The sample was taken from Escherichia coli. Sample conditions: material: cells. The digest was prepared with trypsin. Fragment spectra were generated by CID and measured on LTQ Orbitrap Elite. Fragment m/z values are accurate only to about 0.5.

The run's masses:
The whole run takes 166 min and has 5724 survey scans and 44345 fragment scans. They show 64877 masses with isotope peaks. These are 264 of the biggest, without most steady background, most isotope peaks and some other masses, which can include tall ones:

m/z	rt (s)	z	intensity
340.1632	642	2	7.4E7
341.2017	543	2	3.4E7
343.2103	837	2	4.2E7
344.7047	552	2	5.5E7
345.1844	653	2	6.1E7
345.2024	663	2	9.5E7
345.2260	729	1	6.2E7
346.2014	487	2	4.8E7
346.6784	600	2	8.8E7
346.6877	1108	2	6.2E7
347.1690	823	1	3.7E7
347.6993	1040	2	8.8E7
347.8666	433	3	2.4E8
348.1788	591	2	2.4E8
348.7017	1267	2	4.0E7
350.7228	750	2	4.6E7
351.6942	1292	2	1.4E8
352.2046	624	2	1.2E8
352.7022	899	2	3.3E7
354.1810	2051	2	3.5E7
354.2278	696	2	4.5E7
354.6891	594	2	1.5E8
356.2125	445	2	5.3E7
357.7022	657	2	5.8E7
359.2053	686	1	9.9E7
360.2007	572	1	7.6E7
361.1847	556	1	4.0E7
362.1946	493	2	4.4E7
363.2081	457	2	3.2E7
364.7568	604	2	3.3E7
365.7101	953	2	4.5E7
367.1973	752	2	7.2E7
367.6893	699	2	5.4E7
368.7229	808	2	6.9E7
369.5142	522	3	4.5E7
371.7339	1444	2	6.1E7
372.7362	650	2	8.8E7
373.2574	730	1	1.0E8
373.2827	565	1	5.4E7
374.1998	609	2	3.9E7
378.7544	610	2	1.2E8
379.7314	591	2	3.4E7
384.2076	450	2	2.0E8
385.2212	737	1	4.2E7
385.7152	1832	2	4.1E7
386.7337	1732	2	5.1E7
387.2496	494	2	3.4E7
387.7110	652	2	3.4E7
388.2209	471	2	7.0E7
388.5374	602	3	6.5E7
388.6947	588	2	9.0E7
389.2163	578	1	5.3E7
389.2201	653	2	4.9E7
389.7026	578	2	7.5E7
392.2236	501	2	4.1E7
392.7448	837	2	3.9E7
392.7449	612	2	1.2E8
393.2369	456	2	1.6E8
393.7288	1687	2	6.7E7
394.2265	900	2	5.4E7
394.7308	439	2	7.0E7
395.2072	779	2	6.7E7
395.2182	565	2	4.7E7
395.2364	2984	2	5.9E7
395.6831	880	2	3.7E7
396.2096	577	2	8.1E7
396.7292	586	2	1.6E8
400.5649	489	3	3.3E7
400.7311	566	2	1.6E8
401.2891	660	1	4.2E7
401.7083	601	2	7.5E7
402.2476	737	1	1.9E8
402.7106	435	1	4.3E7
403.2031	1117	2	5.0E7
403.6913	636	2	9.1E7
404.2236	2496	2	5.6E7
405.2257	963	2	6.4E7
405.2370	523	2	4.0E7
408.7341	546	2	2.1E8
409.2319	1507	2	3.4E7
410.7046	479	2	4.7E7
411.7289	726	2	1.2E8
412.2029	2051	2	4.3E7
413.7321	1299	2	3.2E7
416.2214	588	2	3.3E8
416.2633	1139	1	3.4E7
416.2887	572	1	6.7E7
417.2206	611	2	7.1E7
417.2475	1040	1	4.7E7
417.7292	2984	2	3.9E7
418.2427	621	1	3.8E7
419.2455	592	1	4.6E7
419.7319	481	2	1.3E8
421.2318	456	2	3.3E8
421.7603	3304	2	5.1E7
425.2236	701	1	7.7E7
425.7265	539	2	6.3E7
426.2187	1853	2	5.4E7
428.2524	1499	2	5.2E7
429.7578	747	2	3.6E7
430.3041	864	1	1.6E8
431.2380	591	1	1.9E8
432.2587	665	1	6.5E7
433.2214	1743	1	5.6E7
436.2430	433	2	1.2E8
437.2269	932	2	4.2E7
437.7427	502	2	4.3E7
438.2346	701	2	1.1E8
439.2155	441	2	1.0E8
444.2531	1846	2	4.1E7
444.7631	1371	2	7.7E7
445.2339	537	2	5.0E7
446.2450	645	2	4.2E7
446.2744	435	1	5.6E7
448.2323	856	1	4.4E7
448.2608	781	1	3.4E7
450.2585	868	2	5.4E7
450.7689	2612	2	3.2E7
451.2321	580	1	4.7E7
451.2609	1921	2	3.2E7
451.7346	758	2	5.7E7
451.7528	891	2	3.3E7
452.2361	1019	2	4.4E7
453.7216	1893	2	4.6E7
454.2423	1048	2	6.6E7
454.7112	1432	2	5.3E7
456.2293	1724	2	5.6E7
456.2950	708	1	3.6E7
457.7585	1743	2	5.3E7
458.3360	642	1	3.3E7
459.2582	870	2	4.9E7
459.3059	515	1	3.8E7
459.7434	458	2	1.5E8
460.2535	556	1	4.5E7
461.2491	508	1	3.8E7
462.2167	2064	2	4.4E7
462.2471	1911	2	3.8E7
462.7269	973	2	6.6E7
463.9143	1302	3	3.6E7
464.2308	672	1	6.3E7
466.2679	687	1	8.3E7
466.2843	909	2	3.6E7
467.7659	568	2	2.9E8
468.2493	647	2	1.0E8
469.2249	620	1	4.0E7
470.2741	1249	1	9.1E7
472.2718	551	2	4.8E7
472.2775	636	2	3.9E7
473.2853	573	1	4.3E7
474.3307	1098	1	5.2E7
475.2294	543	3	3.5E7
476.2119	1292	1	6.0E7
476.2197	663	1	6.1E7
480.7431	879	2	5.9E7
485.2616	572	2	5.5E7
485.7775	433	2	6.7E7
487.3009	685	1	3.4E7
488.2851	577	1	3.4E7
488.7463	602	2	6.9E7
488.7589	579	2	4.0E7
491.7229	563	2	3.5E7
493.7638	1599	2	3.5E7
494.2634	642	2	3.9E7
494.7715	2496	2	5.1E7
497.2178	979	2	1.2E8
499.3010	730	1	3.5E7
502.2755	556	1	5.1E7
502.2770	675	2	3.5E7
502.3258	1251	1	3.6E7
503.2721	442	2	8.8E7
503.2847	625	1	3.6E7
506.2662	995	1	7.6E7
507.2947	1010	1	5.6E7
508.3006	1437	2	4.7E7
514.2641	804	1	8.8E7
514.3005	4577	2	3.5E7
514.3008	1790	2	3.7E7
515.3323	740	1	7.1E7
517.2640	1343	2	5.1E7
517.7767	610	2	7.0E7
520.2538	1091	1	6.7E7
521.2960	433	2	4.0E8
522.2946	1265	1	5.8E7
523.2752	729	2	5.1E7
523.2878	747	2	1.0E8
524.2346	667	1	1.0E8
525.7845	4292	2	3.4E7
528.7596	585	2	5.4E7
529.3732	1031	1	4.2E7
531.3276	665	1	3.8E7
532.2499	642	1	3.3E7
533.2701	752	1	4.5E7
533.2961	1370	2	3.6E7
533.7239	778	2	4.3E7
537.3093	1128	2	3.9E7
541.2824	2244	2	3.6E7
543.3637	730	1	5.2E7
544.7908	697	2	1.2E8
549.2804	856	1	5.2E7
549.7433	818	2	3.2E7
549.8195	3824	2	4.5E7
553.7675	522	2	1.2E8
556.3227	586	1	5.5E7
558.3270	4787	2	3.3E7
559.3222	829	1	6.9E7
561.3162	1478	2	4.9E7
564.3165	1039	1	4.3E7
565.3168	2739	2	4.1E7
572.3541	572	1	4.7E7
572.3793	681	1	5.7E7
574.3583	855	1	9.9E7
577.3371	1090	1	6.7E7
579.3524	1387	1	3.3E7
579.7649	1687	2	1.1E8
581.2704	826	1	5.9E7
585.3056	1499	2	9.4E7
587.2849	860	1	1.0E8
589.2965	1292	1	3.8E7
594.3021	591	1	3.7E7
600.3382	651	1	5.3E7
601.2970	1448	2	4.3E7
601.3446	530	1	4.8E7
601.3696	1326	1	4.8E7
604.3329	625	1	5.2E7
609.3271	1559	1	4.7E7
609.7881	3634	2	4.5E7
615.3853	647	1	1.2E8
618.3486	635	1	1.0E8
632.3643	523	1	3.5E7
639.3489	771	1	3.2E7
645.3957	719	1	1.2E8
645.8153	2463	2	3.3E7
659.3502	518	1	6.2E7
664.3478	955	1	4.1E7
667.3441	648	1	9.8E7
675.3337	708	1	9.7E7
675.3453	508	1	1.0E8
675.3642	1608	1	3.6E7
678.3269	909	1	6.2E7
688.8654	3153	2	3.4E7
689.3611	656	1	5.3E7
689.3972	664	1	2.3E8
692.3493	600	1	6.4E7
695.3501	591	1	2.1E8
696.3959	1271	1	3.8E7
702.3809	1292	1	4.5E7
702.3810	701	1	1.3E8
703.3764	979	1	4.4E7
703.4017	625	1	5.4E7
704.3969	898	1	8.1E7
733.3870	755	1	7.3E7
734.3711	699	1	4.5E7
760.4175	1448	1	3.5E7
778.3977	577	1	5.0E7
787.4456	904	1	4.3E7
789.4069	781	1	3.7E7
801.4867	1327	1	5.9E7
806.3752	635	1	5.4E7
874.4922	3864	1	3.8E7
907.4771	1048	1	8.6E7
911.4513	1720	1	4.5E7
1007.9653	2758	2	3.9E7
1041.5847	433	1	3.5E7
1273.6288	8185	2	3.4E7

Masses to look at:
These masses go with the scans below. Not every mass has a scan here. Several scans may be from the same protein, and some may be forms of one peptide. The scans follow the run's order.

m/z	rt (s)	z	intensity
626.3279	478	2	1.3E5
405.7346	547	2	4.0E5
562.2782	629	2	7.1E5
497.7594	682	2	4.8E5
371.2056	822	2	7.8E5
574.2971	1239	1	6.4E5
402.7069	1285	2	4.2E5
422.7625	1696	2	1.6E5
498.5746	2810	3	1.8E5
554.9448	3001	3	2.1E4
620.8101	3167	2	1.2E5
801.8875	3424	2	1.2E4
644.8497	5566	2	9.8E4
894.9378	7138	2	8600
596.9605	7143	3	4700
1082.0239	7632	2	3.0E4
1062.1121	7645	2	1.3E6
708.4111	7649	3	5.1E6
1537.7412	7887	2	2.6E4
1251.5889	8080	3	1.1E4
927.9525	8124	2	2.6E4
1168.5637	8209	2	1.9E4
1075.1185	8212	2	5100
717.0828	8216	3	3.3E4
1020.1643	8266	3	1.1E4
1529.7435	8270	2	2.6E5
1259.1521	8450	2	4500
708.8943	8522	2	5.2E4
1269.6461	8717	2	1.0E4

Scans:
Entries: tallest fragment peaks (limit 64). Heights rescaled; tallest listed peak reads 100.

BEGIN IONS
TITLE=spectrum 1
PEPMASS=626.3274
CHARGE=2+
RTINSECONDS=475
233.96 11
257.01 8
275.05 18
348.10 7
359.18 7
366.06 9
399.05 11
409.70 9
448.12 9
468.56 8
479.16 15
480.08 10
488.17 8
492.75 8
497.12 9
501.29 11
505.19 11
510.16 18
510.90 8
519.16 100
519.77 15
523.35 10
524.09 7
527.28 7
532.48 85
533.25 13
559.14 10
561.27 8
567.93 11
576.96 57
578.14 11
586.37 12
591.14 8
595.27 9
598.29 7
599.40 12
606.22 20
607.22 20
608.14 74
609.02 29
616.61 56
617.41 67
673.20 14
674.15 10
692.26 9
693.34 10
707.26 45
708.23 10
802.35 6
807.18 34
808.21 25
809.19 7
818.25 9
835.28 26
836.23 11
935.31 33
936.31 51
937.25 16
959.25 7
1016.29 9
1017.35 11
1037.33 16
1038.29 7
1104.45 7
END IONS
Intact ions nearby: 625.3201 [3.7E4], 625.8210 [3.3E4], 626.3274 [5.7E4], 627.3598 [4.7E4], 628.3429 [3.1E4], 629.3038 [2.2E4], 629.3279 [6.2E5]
Peptide: VDTTQTTTEKK
Confidence in the match: high, 99%
Also possible: nothing close
Identified fragments:
257.01	y2-18
275.05	y2
399.05	b4-18
468.56	y8(2+)
488.17	y4-17
505.19	y4
519.16	y9(2+)
576.96	y10(2+)
606.22	y5
617.41	precursor-18(2+)
707.26	y6
708.23	y6 13C
818.25	y7-17
835.28	y7
836.23	y7 13C
936.31	y8
937.25	y8 13C
959.25	b9-18
1037.33	y9
1038.29	y9 13C

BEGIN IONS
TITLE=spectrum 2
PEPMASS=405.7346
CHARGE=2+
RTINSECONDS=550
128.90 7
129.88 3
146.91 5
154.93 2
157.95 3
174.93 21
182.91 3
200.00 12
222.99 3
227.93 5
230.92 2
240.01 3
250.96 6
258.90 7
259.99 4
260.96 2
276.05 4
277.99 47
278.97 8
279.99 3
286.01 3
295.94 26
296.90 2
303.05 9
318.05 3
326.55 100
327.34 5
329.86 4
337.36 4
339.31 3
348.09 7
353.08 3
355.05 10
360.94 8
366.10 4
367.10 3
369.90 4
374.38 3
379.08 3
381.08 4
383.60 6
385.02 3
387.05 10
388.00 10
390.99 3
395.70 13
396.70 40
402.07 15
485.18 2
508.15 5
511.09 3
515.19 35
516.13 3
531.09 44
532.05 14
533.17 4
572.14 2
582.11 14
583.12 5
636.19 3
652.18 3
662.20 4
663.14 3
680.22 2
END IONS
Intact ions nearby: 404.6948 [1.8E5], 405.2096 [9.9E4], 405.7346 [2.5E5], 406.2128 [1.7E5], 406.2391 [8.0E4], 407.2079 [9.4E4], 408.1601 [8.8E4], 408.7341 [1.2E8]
Peptide: TGHLVQR
Confidence in the match: high, 99%
Also possible: nothing close
Identified fragments:
157.95	y1-17
174.93	y1
277.99	b3-18
286.01	y2-17
295.94	b3
303.05	y2
326.55	y5(2+)
355.05	y6(2+)
396.70	precursor-18(2+)
402.07	y3
508.15	b5
515.19	y4
516.13	y4 13C
636.19	b6
652.18	y5

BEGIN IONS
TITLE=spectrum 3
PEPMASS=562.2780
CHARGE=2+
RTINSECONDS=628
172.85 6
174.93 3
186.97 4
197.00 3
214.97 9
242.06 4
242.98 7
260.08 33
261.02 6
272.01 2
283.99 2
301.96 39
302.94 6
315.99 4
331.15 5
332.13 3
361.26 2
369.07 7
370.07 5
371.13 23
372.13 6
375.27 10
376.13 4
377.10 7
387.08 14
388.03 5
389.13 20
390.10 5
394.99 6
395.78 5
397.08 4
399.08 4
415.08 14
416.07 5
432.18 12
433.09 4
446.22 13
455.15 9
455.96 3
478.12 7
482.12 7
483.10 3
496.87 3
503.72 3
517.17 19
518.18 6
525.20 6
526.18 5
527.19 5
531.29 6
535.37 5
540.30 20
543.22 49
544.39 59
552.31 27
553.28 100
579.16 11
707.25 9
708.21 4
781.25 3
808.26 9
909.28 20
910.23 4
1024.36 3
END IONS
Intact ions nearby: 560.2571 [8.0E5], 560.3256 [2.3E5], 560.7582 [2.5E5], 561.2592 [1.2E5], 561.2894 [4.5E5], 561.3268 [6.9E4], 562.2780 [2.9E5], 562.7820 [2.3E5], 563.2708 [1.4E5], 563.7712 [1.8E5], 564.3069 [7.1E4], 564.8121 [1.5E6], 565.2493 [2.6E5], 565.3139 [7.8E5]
Relative to scan 1, this peptide measures about 128.10 Da lighter. Shifted by that mass: scan 1's y4 to 377.10 (y3 here), y5 to 478.12 (y4 here), y6 to 579.16 (y5 here), y7 to 707.25 (y6 here), y8 to 808.26 (y7 here).
Peptide: VDTTQTTTEK
Confidence in the match: high, 99%
Also possible: nothing close
Identified fragments:
186.97	a2
197.00	b2-18
214.97	b2
315.99	b3
377.10	y3
389.13	a4
399.08	b4-18
446.22	y8-18(2+)
455.15	y8(2+)
478.12	y4
517.17	a5
553.28	precursor-18(2+)
579.16	y5
707.25	y6
708.21	y6 13C
808.26	y7
909.28	y8
910.23	y8 13C
1024.36	y9

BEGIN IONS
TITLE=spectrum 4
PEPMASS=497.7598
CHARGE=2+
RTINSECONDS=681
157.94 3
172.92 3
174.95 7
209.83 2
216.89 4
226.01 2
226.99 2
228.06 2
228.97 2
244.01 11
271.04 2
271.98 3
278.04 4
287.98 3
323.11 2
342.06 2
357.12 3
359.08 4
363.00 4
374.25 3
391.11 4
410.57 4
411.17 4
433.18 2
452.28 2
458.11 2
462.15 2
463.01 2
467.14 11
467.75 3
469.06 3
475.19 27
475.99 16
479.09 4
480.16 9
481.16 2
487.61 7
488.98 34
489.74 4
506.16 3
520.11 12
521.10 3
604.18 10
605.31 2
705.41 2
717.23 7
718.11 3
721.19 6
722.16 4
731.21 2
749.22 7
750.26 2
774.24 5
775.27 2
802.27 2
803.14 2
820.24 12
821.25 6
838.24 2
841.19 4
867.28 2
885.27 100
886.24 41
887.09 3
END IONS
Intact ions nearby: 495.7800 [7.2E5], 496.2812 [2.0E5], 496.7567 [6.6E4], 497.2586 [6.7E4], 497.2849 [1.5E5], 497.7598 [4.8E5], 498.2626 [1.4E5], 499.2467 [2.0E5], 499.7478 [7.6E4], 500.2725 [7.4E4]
Peptide: YVSRDQAR
Confidence in the match: fairly high, 95%
Also possible: nothing close
Identified fragments:
157.94	y1-17
174.95	y1
228.97	y2-17
357.12	y3-17
374.25	y3
506.16	b4
604.18	b5-17
605.31	b5-17 13C
731.21	b6-18
749.22	b6
750.26	b6 13C
802.27	b7-18
820.24	b7
821.25	b7 13C

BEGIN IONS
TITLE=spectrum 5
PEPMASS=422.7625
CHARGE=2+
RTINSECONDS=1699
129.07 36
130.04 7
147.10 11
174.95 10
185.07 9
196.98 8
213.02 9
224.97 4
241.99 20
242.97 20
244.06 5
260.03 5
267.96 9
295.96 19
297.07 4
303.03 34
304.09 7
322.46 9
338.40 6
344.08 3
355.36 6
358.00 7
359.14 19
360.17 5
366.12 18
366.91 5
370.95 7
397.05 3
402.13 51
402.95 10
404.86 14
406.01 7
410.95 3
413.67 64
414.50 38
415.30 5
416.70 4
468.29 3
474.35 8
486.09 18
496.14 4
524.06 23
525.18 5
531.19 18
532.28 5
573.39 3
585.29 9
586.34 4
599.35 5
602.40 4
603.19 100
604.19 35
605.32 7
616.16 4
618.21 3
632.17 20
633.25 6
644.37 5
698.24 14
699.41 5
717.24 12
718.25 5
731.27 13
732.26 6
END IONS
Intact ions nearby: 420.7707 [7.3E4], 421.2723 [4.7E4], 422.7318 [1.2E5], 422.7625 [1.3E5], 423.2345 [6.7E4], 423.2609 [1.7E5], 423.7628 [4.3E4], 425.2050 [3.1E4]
Peptide: LKEDVLK
Confidence in the match: high, 99%
Also possible: nothing close
Identified fragments:
147.10	y1
224.97	b2-17
241.99	b2
260.03	y2
359.14	y3
360.17	y3 13C
366.12	y6(2+)
413.67	precursor-18(2+)
486.09	b4
603.19	y5
604.19	y5 13C
698.24	b6
699.41	b6 13C
731.27	y6
732.26	y6 13C

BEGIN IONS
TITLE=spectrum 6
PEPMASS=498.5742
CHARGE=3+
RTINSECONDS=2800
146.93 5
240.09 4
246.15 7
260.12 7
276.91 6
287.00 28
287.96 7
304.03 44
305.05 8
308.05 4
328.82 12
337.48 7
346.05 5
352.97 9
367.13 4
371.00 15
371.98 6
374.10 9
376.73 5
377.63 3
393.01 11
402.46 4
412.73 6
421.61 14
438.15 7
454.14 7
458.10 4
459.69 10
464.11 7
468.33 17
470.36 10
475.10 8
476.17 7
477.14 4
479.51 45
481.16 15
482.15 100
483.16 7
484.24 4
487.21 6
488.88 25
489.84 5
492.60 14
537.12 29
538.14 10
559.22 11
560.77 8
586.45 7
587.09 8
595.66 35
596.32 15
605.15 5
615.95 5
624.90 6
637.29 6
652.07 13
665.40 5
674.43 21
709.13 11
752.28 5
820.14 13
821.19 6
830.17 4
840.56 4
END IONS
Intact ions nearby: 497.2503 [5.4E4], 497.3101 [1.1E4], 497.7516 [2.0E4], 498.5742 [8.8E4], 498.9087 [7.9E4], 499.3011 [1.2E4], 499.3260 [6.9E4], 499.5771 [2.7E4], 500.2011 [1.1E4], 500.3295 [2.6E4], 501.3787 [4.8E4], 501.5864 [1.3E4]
Peptide: LYDSEGTPAWQAR
Confidence in the match: medium, 65%
Also possible: nothing close
Identified fragments:
246.15	y2
374.10	y3 or b3-18
492.60	precursor-18(3+)
560.77	b10(2+)
665.40	b6

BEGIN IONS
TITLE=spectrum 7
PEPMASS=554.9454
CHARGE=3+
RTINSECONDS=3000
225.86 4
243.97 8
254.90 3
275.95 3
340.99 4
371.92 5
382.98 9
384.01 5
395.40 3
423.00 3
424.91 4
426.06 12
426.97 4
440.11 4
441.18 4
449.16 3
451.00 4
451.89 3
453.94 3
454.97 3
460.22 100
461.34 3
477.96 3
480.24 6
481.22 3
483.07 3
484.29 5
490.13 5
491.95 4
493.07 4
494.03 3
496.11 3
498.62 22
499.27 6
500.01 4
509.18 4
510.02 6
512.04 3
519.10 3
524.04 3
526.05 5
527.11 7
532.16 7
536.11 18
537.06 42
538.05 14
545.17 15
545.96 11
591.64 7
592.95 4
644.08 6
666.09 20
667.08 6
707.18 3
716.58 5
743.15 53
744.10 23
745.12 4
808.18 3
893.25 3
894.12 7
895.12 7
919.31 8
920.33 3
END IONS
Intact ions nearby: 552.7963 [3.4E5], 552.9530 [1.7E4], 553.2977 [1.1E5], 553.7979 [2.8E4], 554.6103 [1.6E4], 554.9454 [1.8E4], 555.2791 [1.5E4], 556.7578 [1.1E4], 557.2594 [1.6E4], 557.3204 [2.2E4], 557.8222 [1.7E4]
Peptide: IRNEMVPGVEGGM[Oxidation]TR picked at isotope +1
Confidence in the match: high, 99%
Also possible: nothing close
Identified fragments:
275.95	y2
382.98	y7(2+)
423.00	y3
460.22	y9(2+)
498.62	b9(2+)
519.10	y5-18
537.06	y5
538.05	y5 13C
644.08	b5
666.09	y6
667.08	y6 13C
743.15	b6
919.31	y9
920.33	y9 13C

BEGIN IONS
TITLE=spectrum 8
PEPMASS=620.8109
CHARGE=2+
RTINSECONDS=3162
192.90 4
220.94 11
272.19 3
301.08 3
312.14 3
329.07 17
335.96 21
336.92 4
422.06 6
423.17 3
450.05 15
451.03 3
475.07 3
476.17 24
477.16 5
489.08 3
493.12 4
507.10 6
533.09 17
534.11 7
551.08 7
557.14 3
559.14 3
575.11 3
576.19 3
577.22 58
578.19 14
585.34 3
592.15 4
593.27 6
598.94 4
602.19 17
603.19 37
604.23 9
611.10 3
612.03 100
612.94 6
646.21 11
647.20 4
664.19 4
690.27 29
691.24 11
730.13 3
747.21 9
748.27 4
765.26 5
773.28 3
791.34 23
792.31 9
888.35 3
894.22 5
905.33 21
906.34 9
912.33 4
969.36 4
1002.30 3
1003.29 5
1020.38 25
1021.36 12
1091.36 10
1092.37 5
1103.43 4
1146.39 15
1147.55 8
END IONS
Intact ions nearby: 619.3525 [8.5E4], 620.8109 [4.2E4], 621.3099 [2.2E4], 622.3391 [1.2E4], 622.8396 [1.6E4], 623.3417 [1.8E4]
Peptide: none found

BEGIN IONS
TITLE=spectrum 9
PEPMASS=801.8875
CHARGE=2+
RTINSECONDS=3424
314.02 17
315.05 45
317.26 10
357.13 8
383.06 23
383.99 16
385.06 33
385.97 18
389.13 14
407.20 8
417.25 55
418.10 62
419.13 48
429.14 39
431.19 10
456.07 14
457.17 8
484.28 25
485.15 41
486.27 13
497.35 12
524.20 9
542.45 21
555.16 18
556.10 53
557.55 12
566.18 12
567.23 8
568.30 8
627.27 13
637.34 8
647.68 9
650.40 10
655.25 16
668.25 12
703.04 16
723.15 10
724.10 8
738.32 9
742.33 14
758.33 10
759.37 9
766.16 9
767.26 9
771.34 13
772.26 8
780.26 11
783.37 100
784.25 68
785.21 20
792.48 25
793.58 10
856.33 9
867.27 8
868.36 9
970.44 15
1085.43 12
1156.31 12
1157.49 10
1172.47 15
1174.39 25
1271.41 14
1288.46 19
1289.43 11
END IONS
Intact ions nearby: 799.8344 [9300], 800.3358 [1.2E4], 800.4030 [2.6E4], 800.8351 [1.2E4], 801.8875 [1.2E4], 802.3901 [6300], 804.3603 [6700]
Peptide: VDESSDNNSLLNPAK
Confidence in the match: high, 99%
Also possible: nothing close
Identified fragments:
315.05	y3
429.14	y4
431.19	b4
524.20	y5-18
637.34	y6-18
655.25	y6
742.33	y7
856.33	y8
970.44	y9
1085.43	y10
1172.47	y11
1174.39	b11
1271.41	b12-17
1288.46	b12
1289.43	b12 13C

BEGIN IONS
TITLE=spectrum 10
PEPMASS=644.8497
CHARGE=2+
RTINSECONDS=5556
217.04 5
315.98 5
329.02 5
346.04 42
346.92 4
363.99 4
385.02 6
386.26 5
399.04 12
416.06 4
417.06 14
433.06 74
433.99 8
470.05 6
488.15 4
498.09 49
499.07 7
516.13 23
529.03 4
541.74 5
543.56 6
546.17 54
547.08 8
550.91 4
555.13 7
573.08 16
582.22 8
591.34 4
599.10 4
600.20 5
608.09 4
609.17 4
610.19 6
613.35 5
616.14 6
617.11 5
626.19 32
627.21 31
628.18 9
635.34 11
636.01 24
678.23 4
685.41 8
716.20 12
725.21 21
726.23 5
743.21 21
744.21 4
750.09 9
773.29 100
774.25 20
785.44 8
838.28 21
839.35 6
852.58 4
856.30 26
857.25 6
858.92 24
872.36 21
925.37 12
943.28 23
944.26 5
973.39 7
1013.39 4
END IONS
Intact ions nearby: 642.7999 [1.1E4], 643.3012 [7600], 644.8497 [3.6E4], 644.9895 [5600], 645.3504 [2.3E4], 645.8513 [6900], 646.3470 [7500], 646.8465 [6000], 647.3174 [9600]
Peptide: SDLTVGAVLSGNR
Confidence in the match: high, 99%
Also possible: nothing close
Identified fragments:
315.98	b3
329.02	y3-17
346.04	y3
399.04	b4-18
416.06	y4-17
417.06	b4
433.06	y4
433.99	y4 13C
488.15	a5
498.09	b5-18
516.13	b5
546.17	y5
547.08	y5 13C
555.13	b6-18
573.08	b6
616.14	a7
626.19	b7-18
636.01	precursor-18(2+)
716.20	y7
725.21	b8-18
726.23	b8-18 13C
743.21	b8
744.21	b8 13C
773.29	y8
774.25	y8 13C
838.28	b9-18
839.35	b9-18 13C
856.30	b9
857.25	b9 13C
872.36	y9
925.37	b10-18
943.28	b10
944.26	b10 13C
973.39	y10

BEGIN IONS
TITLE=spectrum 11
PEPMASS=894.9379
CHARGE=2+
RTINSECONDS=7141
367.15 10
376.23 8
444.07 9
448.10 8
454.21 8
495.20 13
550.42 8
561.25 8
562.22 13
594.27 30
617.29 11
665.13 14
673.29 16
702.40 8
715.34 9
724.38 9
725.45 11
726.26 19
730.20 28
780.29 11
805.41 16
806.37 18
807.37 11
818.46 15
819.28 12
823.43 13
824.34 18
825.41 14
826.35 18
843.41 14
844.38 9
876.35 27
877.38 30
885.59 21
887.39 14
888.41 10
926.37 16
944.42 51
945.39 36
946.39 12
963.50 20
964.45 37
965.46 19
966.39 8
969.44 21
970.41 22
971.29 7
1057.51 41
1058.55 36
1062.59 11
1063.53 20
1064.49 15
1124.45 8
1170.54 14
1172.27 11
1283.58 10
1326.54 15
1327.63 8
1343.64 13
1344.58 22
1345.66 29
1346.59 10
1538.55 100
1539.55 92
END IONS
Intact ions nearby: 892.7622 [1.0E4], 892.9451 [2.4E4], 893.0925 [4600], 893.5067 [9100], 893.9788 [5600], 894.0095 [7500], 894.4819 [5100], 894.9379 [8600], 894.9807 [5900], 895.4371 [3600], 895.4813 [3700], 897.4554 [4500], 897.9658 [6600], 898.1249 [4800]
Peptide: HLPDSDVVSIYDAAMR
Confidence in the match: high, 99%
Also possible: nothing close
Identified fragments:
448.10	y4
550.42	b5
665.13	b6
726.26	y6
826.35	y15(2+)
926.37	y8
1063.53	b10
1064.49	b10 13C
1124.45	y10
1326.54	y12
1327.63	y12 13C
1538.55	y14
1539.55	y14 13C

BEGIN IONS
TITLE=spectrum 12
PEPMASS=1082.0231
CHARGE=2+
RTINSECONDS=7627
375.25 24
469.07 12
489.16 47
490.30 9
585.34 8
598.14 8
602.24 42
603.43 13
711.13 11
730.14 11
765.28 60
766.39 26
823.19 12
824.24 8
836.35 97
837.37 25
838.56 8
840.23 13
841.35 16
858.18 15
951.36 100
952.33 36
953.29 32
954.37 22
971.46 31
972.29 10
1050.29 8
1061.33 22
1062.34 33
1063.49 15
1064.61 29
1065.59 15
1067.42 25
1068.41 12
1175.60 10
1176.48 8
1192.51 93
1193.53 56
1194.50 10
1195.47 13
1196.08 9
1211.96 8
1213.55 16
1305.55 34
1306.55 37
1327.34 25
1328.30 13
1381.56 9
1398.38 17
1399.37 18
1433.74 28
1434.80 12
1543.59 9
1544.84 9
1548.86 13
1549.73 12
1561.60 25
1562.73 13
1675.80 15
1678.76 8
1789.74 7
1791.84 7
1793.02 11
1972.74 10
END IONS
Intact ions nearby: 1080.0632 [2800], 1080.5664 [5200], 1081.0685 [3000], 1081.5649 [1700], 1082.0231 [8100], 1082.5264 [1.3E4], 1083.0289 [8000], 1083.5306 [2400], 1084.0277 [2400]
Peptide: GGEQNEDQLLQDAYLNSLR
Confidence in the match: high, 99%
Also possible: nothing close
Identified fragments:
375.25	y3
469.07	b5-17
489.16	y4
490.30	y4 13C
585.34	y5-17
598.14	b6-17
602.24	y5
603.43	y5 13C
730.14	b7
765.28	y6
766.39	y6 13C
836.35	y7
837.37	y7 13C
840.23	b8-18
858.18	b8
951.36	y8
952.33	y8 13C
971.46	b9
972.29	b9 13C
1061.33	y9-18
1067.42	b10-17
1068.41	b10-17 13C
1192.51	y10
1193.53	y10 13C
1195.47	b11-17
1305.55	y11
1327.34	b12
1328.30	b12 13C
1381.56	b13-17
1398.38	b13
1399.37	b13 13C
1433.74	y12
1434.80	y12 13C
1543.59	b14-18
1548.86	y13
1549.73	y13 13C
1561.60	b14
1562.73	b14 13C
1791.84	y15

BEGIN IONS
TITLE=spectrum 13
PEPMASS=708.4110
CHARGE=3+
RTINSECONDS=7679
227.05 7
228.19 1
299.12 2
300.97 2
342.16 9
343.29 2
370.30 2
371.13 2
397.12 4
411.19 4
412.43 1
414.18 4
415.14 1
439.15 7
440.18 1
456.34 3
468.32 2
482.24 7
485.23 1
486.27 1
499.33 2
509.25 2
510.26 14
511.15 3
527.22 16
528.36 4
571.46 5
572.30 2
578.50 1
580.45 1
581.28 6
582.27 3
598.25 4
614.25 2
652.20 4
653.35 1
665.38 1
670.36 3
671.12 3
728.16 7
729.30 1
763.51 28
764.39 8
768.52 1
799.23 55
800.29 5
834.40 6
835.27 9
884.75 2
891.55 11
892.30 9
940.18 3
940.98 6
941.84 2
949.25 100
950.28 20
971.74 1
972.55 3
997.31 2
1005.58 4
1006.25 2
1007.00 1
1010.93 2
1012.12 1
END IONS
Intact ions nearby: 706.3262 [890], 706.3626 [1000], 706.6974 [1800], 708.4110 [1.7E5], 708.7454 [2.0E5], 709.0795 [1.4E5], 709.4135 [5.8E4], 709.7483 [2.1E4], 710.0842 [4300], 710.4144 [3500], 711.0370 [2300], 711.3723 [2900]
Peptide: LLDNAAADLAAISGQKPLITK
Confidence in the match: high, 99%
Also possible: nothing close
Identified fragments:
227.05	b2
342.16	b3
414.18	y7(2+)
439.15	b4-17
440.18	b4-17 13C
510.26	b5-17
511.15	b5-17 13C
527.22	b5
528.36	b5 13C
571.46	y5
572.30	y5 13C
581.28	b6-17
598.25	b6
652.20	b7-17
653.35	b7-17 13C
670.36	y13(2+)
763.51	y15(2+)
799.23	y16(2+)
834.40	y17(2+)
891.55	y18(2+)
949.25	y19(2+)
1005.58	y20(2+)

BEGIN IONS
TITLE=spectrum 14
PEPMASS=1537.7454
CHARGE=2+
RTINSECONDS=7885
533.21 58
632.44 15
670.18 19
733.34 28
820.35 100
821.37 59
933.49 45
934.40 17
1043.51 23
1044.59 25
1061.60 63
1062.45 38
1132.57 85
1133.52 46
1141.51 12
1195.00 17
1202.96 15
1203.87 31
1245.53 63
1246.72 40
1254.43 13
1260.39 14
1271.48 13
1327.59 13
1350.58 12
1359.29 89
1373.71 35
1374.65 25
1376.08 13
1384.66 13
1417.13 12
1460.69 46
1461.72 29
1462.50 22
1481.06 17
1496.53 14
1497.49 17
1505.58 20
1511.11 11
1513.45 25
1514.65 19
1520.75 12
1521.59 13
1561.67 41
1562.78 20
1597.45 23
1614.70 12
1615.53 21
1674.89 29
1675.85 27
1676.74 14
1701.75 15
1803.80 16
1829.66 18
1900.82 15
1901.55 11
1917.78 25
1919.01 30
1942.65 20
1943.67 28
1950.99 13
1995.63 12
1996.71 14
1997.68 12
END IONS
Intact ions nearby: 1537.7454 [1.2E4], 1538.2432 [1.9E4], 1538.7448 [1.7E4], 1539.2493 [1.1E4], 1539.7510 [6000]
Peptide: NQDPTNPM[Oxidation]ENNELTSQLAQISTVSGIEK
Confidence in the match: high, 99%
Also possible: nothing close
Identified fragments:
533.21	y5
670.18	b6
733.34	y7
820.35	y8
821.37	y8 13C
933.49	y9
934.40	y9 13C
1043.51	y10-18 or b9
1061.60	y10
1062.45	y10 13C
1132.57	y11
1133.52	y11 13C
1202.96	y22(2+)
1245.53	y12
1246.72	y12 13C
1254.43	b11-17
1271.48	b11
1359.29	y25(2+)
1373.71	y13
1374.65	y13 13C
1417.13	y26(2+)
1460.69	y14
1461.72	y14 13C
1496.53	b13-17
1497.49	b13-17 13C
1513.45	b13
1561.67	y15
1562.78	y15 13C
1614.70	b14
1674.89	y16
1675.85	y16 13C
1701.75	b15
1803.80	y17
1829.66	b16
1917.78	y18
1942.65	b17
1943.67	b17 13C

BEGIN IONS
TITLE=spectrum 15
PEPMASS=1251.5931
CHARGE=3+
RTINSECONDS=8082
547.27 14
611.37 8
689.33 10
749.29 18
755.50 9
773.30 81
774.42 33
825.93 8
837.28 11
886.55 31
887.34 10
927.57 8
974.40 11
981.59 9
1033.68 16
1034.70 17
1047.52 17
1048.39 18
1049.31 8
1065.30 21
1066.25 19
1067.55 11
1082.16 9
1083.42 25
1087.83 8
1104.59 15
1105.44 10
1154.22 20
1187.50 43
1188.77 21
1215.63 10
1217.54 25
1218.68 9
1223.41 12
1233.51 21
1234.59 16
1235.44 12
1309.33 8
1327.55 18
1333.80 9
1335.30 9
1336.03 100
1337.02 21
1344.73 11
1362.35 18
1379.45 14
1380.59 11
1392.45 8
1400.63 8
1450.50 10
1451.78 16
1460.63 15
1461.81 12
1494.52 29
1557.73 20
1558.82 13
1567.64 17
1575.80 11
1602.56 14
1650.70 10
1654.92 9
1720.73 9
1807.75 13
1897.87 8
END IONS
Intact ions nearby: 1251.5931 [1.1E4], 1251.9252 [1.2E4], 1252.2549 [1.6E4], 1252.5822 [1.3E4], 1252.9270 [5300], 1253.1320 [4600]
Peptide: GQEGM[Oxidation]TFSTQPAGAPDTDWLADKDIAFLPEGVDEK
Confidence in the match: fairly high, 90%
Also possible: nothing close
Identified fragments:
547.27	y5
749.29	b7-18
773.30	y7
774.42	y7 13C
837.28	b8-17
886.55	y8
1033.68	y9
1083.42	b10
1104.59	y10
1105.44	y10 13C
1187.50	y21(2+)
1217.54	y11
1218.68	y11 13C
1233.51	b12-18
1234.59	b12-18 13C
1336.03	y25(2+)
1379.45	b14
1380.59	b14 13C
1450.50	y27(2+)
1460.63	y13
1461.81	y13 13C
1557.73	y14-18
1558.82	y14-18 13C
1567.64	y29(2+)
1575.80	y14
1807.75	b18

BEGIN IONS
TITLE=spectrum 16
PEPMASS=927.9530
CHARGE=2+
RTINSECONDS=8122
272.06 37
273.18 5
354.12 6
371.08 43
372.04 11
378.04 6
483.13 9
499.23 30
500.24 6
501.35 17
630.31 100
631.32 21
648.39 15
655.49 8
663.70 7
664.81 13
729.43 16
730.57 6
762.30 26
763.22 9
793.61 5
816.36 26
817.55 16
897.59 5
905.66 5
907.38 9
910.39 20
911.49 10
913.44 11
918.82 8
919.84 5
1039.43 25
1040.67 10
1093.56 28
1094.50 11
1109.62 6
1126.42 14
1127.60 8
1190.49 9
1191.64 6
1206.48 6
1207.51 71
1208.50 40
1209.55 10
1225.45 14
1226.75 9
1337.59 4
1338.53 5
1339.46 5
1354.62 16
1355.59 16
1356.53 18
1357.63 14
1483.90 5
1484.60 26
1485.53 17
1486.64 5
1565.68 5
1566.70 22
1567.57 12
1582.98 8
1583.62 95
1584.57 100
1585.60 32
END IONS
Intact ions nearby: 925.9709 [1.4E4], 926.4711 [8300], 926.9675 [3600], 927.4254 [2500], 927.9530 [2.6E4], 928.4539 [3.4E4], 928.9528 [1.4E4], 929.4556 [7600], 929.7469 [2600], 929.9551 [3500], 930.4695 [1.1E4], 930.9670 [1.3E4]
Peptide: [Delta:H(2)C(2)]-LMTEFNYNSVMQVPR
Confidence in the match: fairly high, 90%
Also possible: nothing close
Identified fragments:
272.06	y2
371.08	y3
372.04	y3 13C
483.13	b4-18
499.23	y4
500.24	y4 13C
501.35	b4
630.31	y5
631.32	y5 13C
648.39	b5
729.43	y6
730.57	y6 13C
762.30	b6
763.22	b6 13C
816.36	y7
817.55	y7 13C
907.38	b7-18
913.44	y8-17
918.82	precursor-18(2+)
1039.43	b8
1093.56	y9
1094.50	y9 13C
1126.42	b9
1127.60	b9 13C
1190.49	y10-17
1191.64	y10-17 13C
1207.51	y10
1208.50	y10 13C
1225.45	b10
1337.59	y11-17
1338.53	b11-18
1339.46	b11-17
1354.62	y11
1355.59	y11 13C
1356.53	b11
1357.63	b11 13C
1484.60	b12
1485.53	b12 13C
1565.68	b13-18
1566.70	y13-18 or b13-17
1583.62	b13

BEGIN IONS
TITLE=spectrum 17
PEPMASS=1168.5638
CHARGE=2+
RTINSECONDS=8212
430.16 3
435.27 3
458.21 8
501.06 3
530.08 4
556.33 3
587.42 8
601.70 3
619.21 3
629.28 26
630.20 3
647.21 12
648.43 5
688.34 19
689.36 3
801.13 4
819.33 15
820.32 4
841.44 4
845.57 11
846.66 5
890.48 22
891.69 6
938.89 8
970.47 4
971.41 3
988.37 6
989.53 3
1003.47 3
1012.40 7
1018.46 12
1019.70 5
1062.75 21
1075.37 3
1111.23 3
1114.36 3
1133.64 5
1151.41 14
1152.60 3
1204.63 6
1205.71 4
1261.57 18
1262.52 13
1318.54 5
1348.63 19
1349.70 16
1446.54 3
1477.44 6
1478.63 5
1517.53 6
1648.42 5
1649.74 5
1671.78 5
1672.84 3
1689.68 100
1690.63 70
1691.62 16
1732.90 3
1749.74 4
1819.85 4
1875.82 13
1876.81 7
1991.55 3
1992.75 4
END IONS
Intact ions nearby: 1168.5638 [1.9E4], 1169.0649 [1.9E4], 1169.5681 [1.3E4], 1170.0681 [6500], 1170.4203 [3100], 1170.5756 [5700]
Peptide: LVTFGEPDESGGEQAMTELLGR
Confidence in the match: high, 99%
Also possible: nothing close
Identified fragments:
458.21	y4
587.42	y5
619.21	a6
629.28	b6-18
630.20	b6-18 13C
647.21	b6
688.34	y6
689.36	y6 13C
819.33	y7
820.32	y7 13C
841.44	b8-18
845.57	y16(2+)
890.48	y8
970.47	b9-18
988.37	b9
989.53	b9 13C
1018.46	y9
1062.75	y20(2+)
1075.37	b10
1114.36	b11-18
1204.63	y11
1205.71	y11 13C
1261.57	y12
1262.52	y12 13C
1318.54	b13
1348.63	y13
1349.70	y13 13C
1446.54	b14
1517.53	b15
1671.78	y16-18
1672.84	y16-18 13C
1689.68	y16
1690.63	y16 13C
1749.74	b17
1875.82	y18
1876.81	y18 13C

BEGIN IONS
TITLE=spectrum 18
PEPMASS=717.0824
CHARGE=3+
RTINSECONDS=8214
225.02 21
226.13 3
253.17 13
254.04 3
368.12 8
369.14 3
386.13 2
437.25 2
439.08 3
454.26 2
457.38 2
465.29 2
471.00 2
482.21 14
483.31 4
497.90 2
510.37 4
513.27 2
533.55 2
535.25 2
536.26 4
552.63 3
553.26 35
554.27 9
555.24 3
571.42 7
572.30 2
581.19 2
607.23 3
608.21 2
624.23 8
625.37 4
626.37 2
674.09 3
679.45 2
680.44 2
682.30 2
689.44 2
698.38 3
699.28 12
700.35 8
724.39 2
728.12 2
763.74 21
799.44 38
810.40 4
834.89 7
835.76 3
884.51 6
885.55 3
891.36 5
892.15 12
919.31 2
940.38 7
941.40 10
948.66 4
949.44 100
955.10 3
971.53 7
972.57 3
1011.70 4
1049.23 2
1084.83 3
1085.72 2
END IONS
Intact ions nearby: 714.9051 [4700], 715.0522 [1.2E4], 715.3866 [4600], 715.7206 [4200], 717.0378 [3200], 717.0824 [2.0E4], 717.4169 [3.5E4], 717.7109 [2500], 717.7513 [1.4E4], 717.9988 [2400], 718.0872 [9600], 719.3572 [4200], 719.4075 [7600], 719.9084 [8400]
Against scan 13, this peptide measures about 26.01 Da heavier. Recurring here: scan 13's y5, y15(2+), y16(2+), y18(2+) and y19(2+). Shifted by that mass: that scan's b2 to 253.17, b3 to 368.12, b5 to 553.26, b6 to 624.23.
Peptide: [Delta:H(2)C(2)]-LLDNAAADLAAISGQKPLITK
Confidence in the match: fairly high, 85%
Also possible: nothing close
Identified fragments:
225.02	a2
253.17	b2
368.12	b3
454.26	a4
482.21	b4
483.31	b4 13C
535.25	b5-18
536.26	b5-17
553.26	b5
571.42	y5
572.30	y5 13C
607.23	b6-17
624.23	b6
625.37	b6 13C
699.28	y6
728.12	y14(2+)
763.74	y15(2+)
799.44	y16(2+)
810.40	b8
884.51	y8
885.55	y8 13C
891.36	y18(2+)
949.44	y19(2+)
971.53	y9
972.57	y9 13C

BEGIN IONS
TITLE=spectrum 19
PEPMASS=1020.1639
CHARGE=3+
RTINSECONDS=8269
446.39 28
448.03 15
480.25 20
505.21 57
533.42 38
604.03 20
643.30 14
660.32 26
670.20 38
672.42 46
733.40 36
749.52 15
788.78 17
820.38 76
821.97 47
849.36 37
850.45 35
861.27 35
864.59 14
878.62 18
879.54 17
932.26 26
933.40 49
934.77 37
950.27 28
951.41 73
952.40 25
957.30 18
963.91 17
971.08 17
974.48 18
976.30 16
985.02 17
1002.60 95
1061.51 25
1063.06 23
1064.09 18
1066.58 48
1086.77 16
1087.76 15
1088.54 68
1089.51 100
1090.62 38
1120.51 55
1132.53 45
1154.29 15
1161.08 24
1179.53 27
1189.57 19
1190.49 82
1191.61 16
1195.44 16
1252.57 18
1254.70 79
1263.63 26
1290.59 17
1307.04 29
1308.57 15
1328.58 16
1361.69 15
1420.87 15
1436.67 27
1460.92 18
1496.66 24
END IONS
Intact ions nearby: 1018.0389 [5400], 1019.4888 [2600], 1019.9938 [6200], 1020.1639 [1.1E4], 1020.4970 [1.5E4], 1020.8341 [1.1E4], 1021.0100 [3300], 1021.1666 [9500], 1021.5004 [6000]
Compared with scan 14, the neutral mass is about 16.01 Da lighter. Shared peaks include scan 14's b6, y5, y7, y8, y9, y10 and y11. Shifted by that mass, divided by the ion's charge: scan 14's y22(2+) to 1195.44.
Peptide: NQDPTNPMENNELTSQLAQISTVSGIEK
Confidence in the match: fairly high, 90%
Also possible: nothing close
Identified fragments:
533.42	y5
670.20	b6
733.40	y7
820.38	y8
933.40	y9
963.91	b17(2+)
1061.51	y10
1120.51	b20(2+)
1132.53	y11
1195.44	y22(2+)
1252.57	y23(2+)
1254.70	b23-18(2+)
1263.63	b23(2+)
1307.04	b24(2+)

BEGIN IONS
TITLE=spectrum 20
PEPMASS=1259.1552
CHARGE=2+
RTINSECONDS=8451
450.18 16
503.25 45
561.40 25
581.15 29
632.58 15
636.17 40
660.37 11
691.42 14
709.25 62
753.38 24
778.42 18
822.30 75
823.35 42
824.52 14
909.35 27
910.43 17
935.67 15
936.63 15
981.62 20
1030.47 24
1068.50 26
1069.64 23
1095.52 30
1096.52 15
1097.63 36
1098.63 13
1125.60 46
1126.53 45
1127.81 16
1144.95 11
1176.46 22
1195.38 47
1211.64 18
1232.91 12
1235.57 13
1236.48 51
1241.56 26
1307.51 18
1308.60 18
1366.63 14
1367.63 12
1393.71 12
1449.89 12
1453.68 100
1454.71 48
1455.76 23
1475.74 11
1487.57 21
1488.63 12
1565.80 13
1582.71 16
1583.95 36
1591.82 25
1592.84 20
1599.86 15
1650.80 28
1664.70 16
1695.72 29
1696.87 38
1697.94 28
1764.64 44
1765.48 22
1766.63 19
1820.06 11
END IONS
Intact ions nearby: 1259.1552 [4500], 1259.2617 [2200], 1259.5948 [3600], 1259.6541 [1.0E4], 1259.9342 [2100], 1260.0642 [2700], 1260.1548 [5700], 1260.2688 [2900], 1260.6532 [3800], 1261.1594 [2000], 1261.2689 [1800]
Peptide: [Gln->pyro-Glu]-QLVEQQILESIQGSGTYVKEER
Confidence in the match: high, 99%
Also possible: nothing close
Identified fragments:
561.40	y4
581.15	b5
660.37	y5
691.42	b6-18
709.25	b6
822.30	b7
935.67	b8
981.62	y8
1068.50	y9
1097.63	y19(2+)
1125.60	y10
1235.57	y11-18
1366.63	y12
1367.63	y12 13C
1449.89	b13
1453.68	y13
1454.71	y13 13C
1565.80	a15 or y14-17
1582.71	y14
1695.72	y15

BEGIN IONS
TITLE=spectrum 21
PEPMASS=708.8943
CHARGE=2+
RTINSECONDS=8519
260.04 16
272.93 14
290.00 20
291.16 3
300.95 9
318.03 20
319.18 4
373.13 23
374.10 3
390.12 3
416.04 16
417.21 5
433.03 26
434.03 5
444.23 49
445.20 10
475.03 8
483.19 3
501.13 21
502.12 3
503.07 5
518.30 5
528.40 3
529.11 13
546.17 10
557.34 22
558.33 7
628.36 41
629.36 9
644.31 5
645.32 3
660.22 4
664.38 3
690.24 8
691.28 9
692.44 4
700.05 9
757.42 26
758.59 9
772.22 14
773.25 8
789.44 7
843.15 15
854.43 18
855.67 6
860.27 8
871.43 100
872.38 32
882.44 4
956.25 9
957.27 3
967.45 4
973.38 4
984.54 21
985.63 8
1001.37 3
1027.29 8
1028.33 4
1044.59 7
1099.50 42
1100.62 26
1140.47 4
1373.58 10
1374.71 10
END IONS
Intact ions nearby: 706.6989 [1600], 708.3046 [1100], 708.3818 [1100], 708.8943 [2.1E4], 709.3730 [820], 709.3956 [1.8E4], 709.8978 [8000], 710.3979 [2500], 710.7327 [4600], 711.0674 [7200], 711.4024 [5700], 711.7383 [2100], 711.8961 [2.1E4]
Relative to scan 10, the neutral mass is about 128.09 Da heavier. The peaks in common include that scan's y4, y5, y9 and y10. Shifted by that mass: that scan's b3 to 444.23 (b4 here), b5 to 644.31 (b6 here), b8 to 871.43 (b9 here), b9 to 984.54 (b10 here).
Peptide: KSDLTVGAVLSGNR
Confidence in the match: low, 55%
Also possible: nothing close
Identified fragments:
416.04	y4-17 or a4
433.03	y4
434.03	y4 13C
444.23	b4
445.20	b4 13C
529.11	y5-17
546.17	y5
628.36	y6-17
629.36	y6-17 13C
644.31	b6
700.05	precursor-18(2+)
772.22	b8
854.43	b9-17 or y9-18
871.43	b9
872.38	y9
967.45	b10-17
973.38	y10
984.54	b10
985.63	b10 13C

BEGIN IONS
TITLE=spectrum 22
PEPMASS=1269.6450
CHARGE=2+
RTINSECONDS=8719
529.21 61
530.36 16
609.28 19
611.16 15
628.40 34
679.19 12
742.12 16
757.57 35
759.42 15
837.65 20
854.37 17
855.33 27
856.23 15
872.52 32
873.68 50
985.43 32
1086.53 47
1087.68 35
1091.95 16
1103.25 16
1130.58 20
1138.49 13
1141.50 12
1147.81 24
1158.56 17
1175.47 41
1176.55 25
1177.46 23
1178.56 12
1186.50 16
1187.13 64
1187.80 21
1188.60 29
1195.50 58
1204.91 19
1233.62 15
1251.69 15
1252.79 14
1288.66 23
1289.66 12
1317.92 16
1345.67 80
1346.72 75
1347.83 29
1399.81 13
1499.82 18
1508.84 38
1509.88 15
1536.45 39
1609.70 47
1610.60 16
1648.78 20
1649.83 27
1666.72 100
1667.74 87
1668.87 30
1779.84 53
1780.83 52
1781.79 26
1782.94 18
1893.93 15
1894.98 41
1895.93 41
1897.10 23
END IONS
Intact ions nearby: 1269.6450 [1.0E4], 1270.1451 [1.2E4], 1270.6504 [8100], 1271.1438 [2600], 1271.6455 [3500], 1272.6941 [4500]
Peptide: GNSGNTLDLGTYGTTTLDEVRQII
Confidence in the match: high, 99%
Also possible: nothing close
Identified fragments:
529.21	y4
530.36	y4 13C
628.40	y5
742.12	b8-17
757.57	y6
759.42	b8
854.37	b9-18 or y7-18
855.33	b9-17
856.23	b9-17 13C
872.52	y7
985.43	y8
1086.53	y9
1087.68	y9 13C
1103.25	y20-18(2+)
1175.47	b12-18
1187.80	y10
1233.62	b13-17
1288.66	y11
1289.66	y11 13C
1345.67	y12
1346.72	y12 13C
1508.84	y13
1509.88	y13 13C
1609.70	y14
1610.60	y14 13C
1648.78	b17-18 or y15-18
1649.83	y15-17 or b17-17
1666.72	y15 or b17
1779.84	y16
1780.83	y16 13C
1894.98	y17
1895.93	y17 13C

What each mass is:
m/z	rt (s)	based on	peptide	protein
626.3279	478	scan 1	VDTTQTTTEKK	manZ
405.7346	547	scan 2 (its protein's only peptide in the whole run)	TGHLVQR	yrdD (rests on one peptide)
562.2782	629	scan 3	VDTTQTTTEK	manZ
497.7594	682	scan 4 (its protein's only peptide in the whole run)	YVSRDQAR	Helicase (A0A9Q6ZA68) (rests on one peptide)
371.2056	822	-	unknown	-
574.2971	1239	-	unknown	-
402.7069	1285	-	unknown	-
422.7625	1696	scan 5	LKEDVLK	rpoN
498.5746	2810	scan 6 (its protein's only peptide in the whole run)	LYDSEGTPAWQAR (uncertain)	site-specific DNA-methyltransferase (adenine-specific) (Q8XC72), if the peptide is right (rests on one peptide)
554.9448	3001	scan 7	IRNEMVPGVEGGM[Oxidation]TR picked at isotope +1	acnA
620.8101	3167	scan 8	unknown	-
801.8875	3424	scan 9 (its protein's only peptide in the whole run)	VDESSDNNSLLNPAK	eptB (rests on one peptide)
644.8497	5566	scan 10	SDLTVGAVLSGNR	acnA
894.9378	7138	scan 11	HLPDSDVVSIYDAAMR	acnA
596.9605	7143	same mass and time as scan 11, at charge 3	HLPDSDVVSIYDAAMR	acnA
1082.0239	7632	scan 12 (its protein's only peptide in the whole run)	GGEQNEDQLLQDAYLNSLR	ymdB (rests on one peptide)
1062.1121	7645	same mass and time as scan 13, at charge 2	LLDNAAADLAAISGQKPLITK	rplE
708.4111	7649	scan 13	LLDNAAADLAAISGQKPLITK	rplE
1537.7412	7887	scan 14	NQDPTNPM[Oxidation]ENNELTSQLAQISTVSGIEK	flgD
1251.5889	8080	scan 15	GQEGM[Oxidation]TFSTQPAGAPDTDWLADKDIAFLPEGVDEK	tabA
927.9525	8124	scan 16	[Delta:H(2)C(2)]-LMTEFNYNSVMQVPR	rplE
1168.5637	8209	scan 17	LVTFGEPDESGGEQAMTELLGR	galR
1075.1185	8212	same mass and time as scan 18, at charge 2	[Delta:H(2)C(2)]-LLDNAAADLAAISGQKPLITK	rplE
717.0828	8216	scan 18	[Delta:H(2)C(2)]-LLDNAAADLAAISGQKPLITK	rplE
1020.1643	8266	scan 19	NQDPTNPMENNELTSQLAQISTVSGIEK	flgD
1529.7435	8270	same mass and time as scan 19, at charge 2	NQDPTNPMENNELTSQLAQISTVSGIEK	flgD
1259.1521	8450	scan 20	[Gln->pyro-Glu]-QLVEQQILESIQGSGTYVKEER	mngR
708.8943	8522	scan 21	KSDLTVGAVLSGNR (uncertain)	acnA, if the peptide is right
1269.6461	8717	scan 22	GNSGNTLDLGTYGTTTLDEVRQII	flgD

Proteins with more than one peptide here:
- Scans 1 and 3: 2 peptides of PTS system mannose-specific EIID component (manZ, P69807). These scans cover residues 2-12 of its 283 residues.
- Scans 7, 10 and 11: 3 peptides of Aconitate hydratase A (acnA, P25516). These scans cover residues 522-534 and 726-756 of its 891 residues. Scan 21 may belong here too.
- Scans 13, 16 and 18: 2 peptides of Large ribosomal subunit protein uL5 (rplE, P62401). These scans cover residues 16-30 and 49-69 of its 179 residues.
- Scans 14, 19 and 22: 2 peptides of Basal-body rod modification protein FlgD (flgD, P75936). These scans cover residues 45-72 and 208-231 of its 231 residues.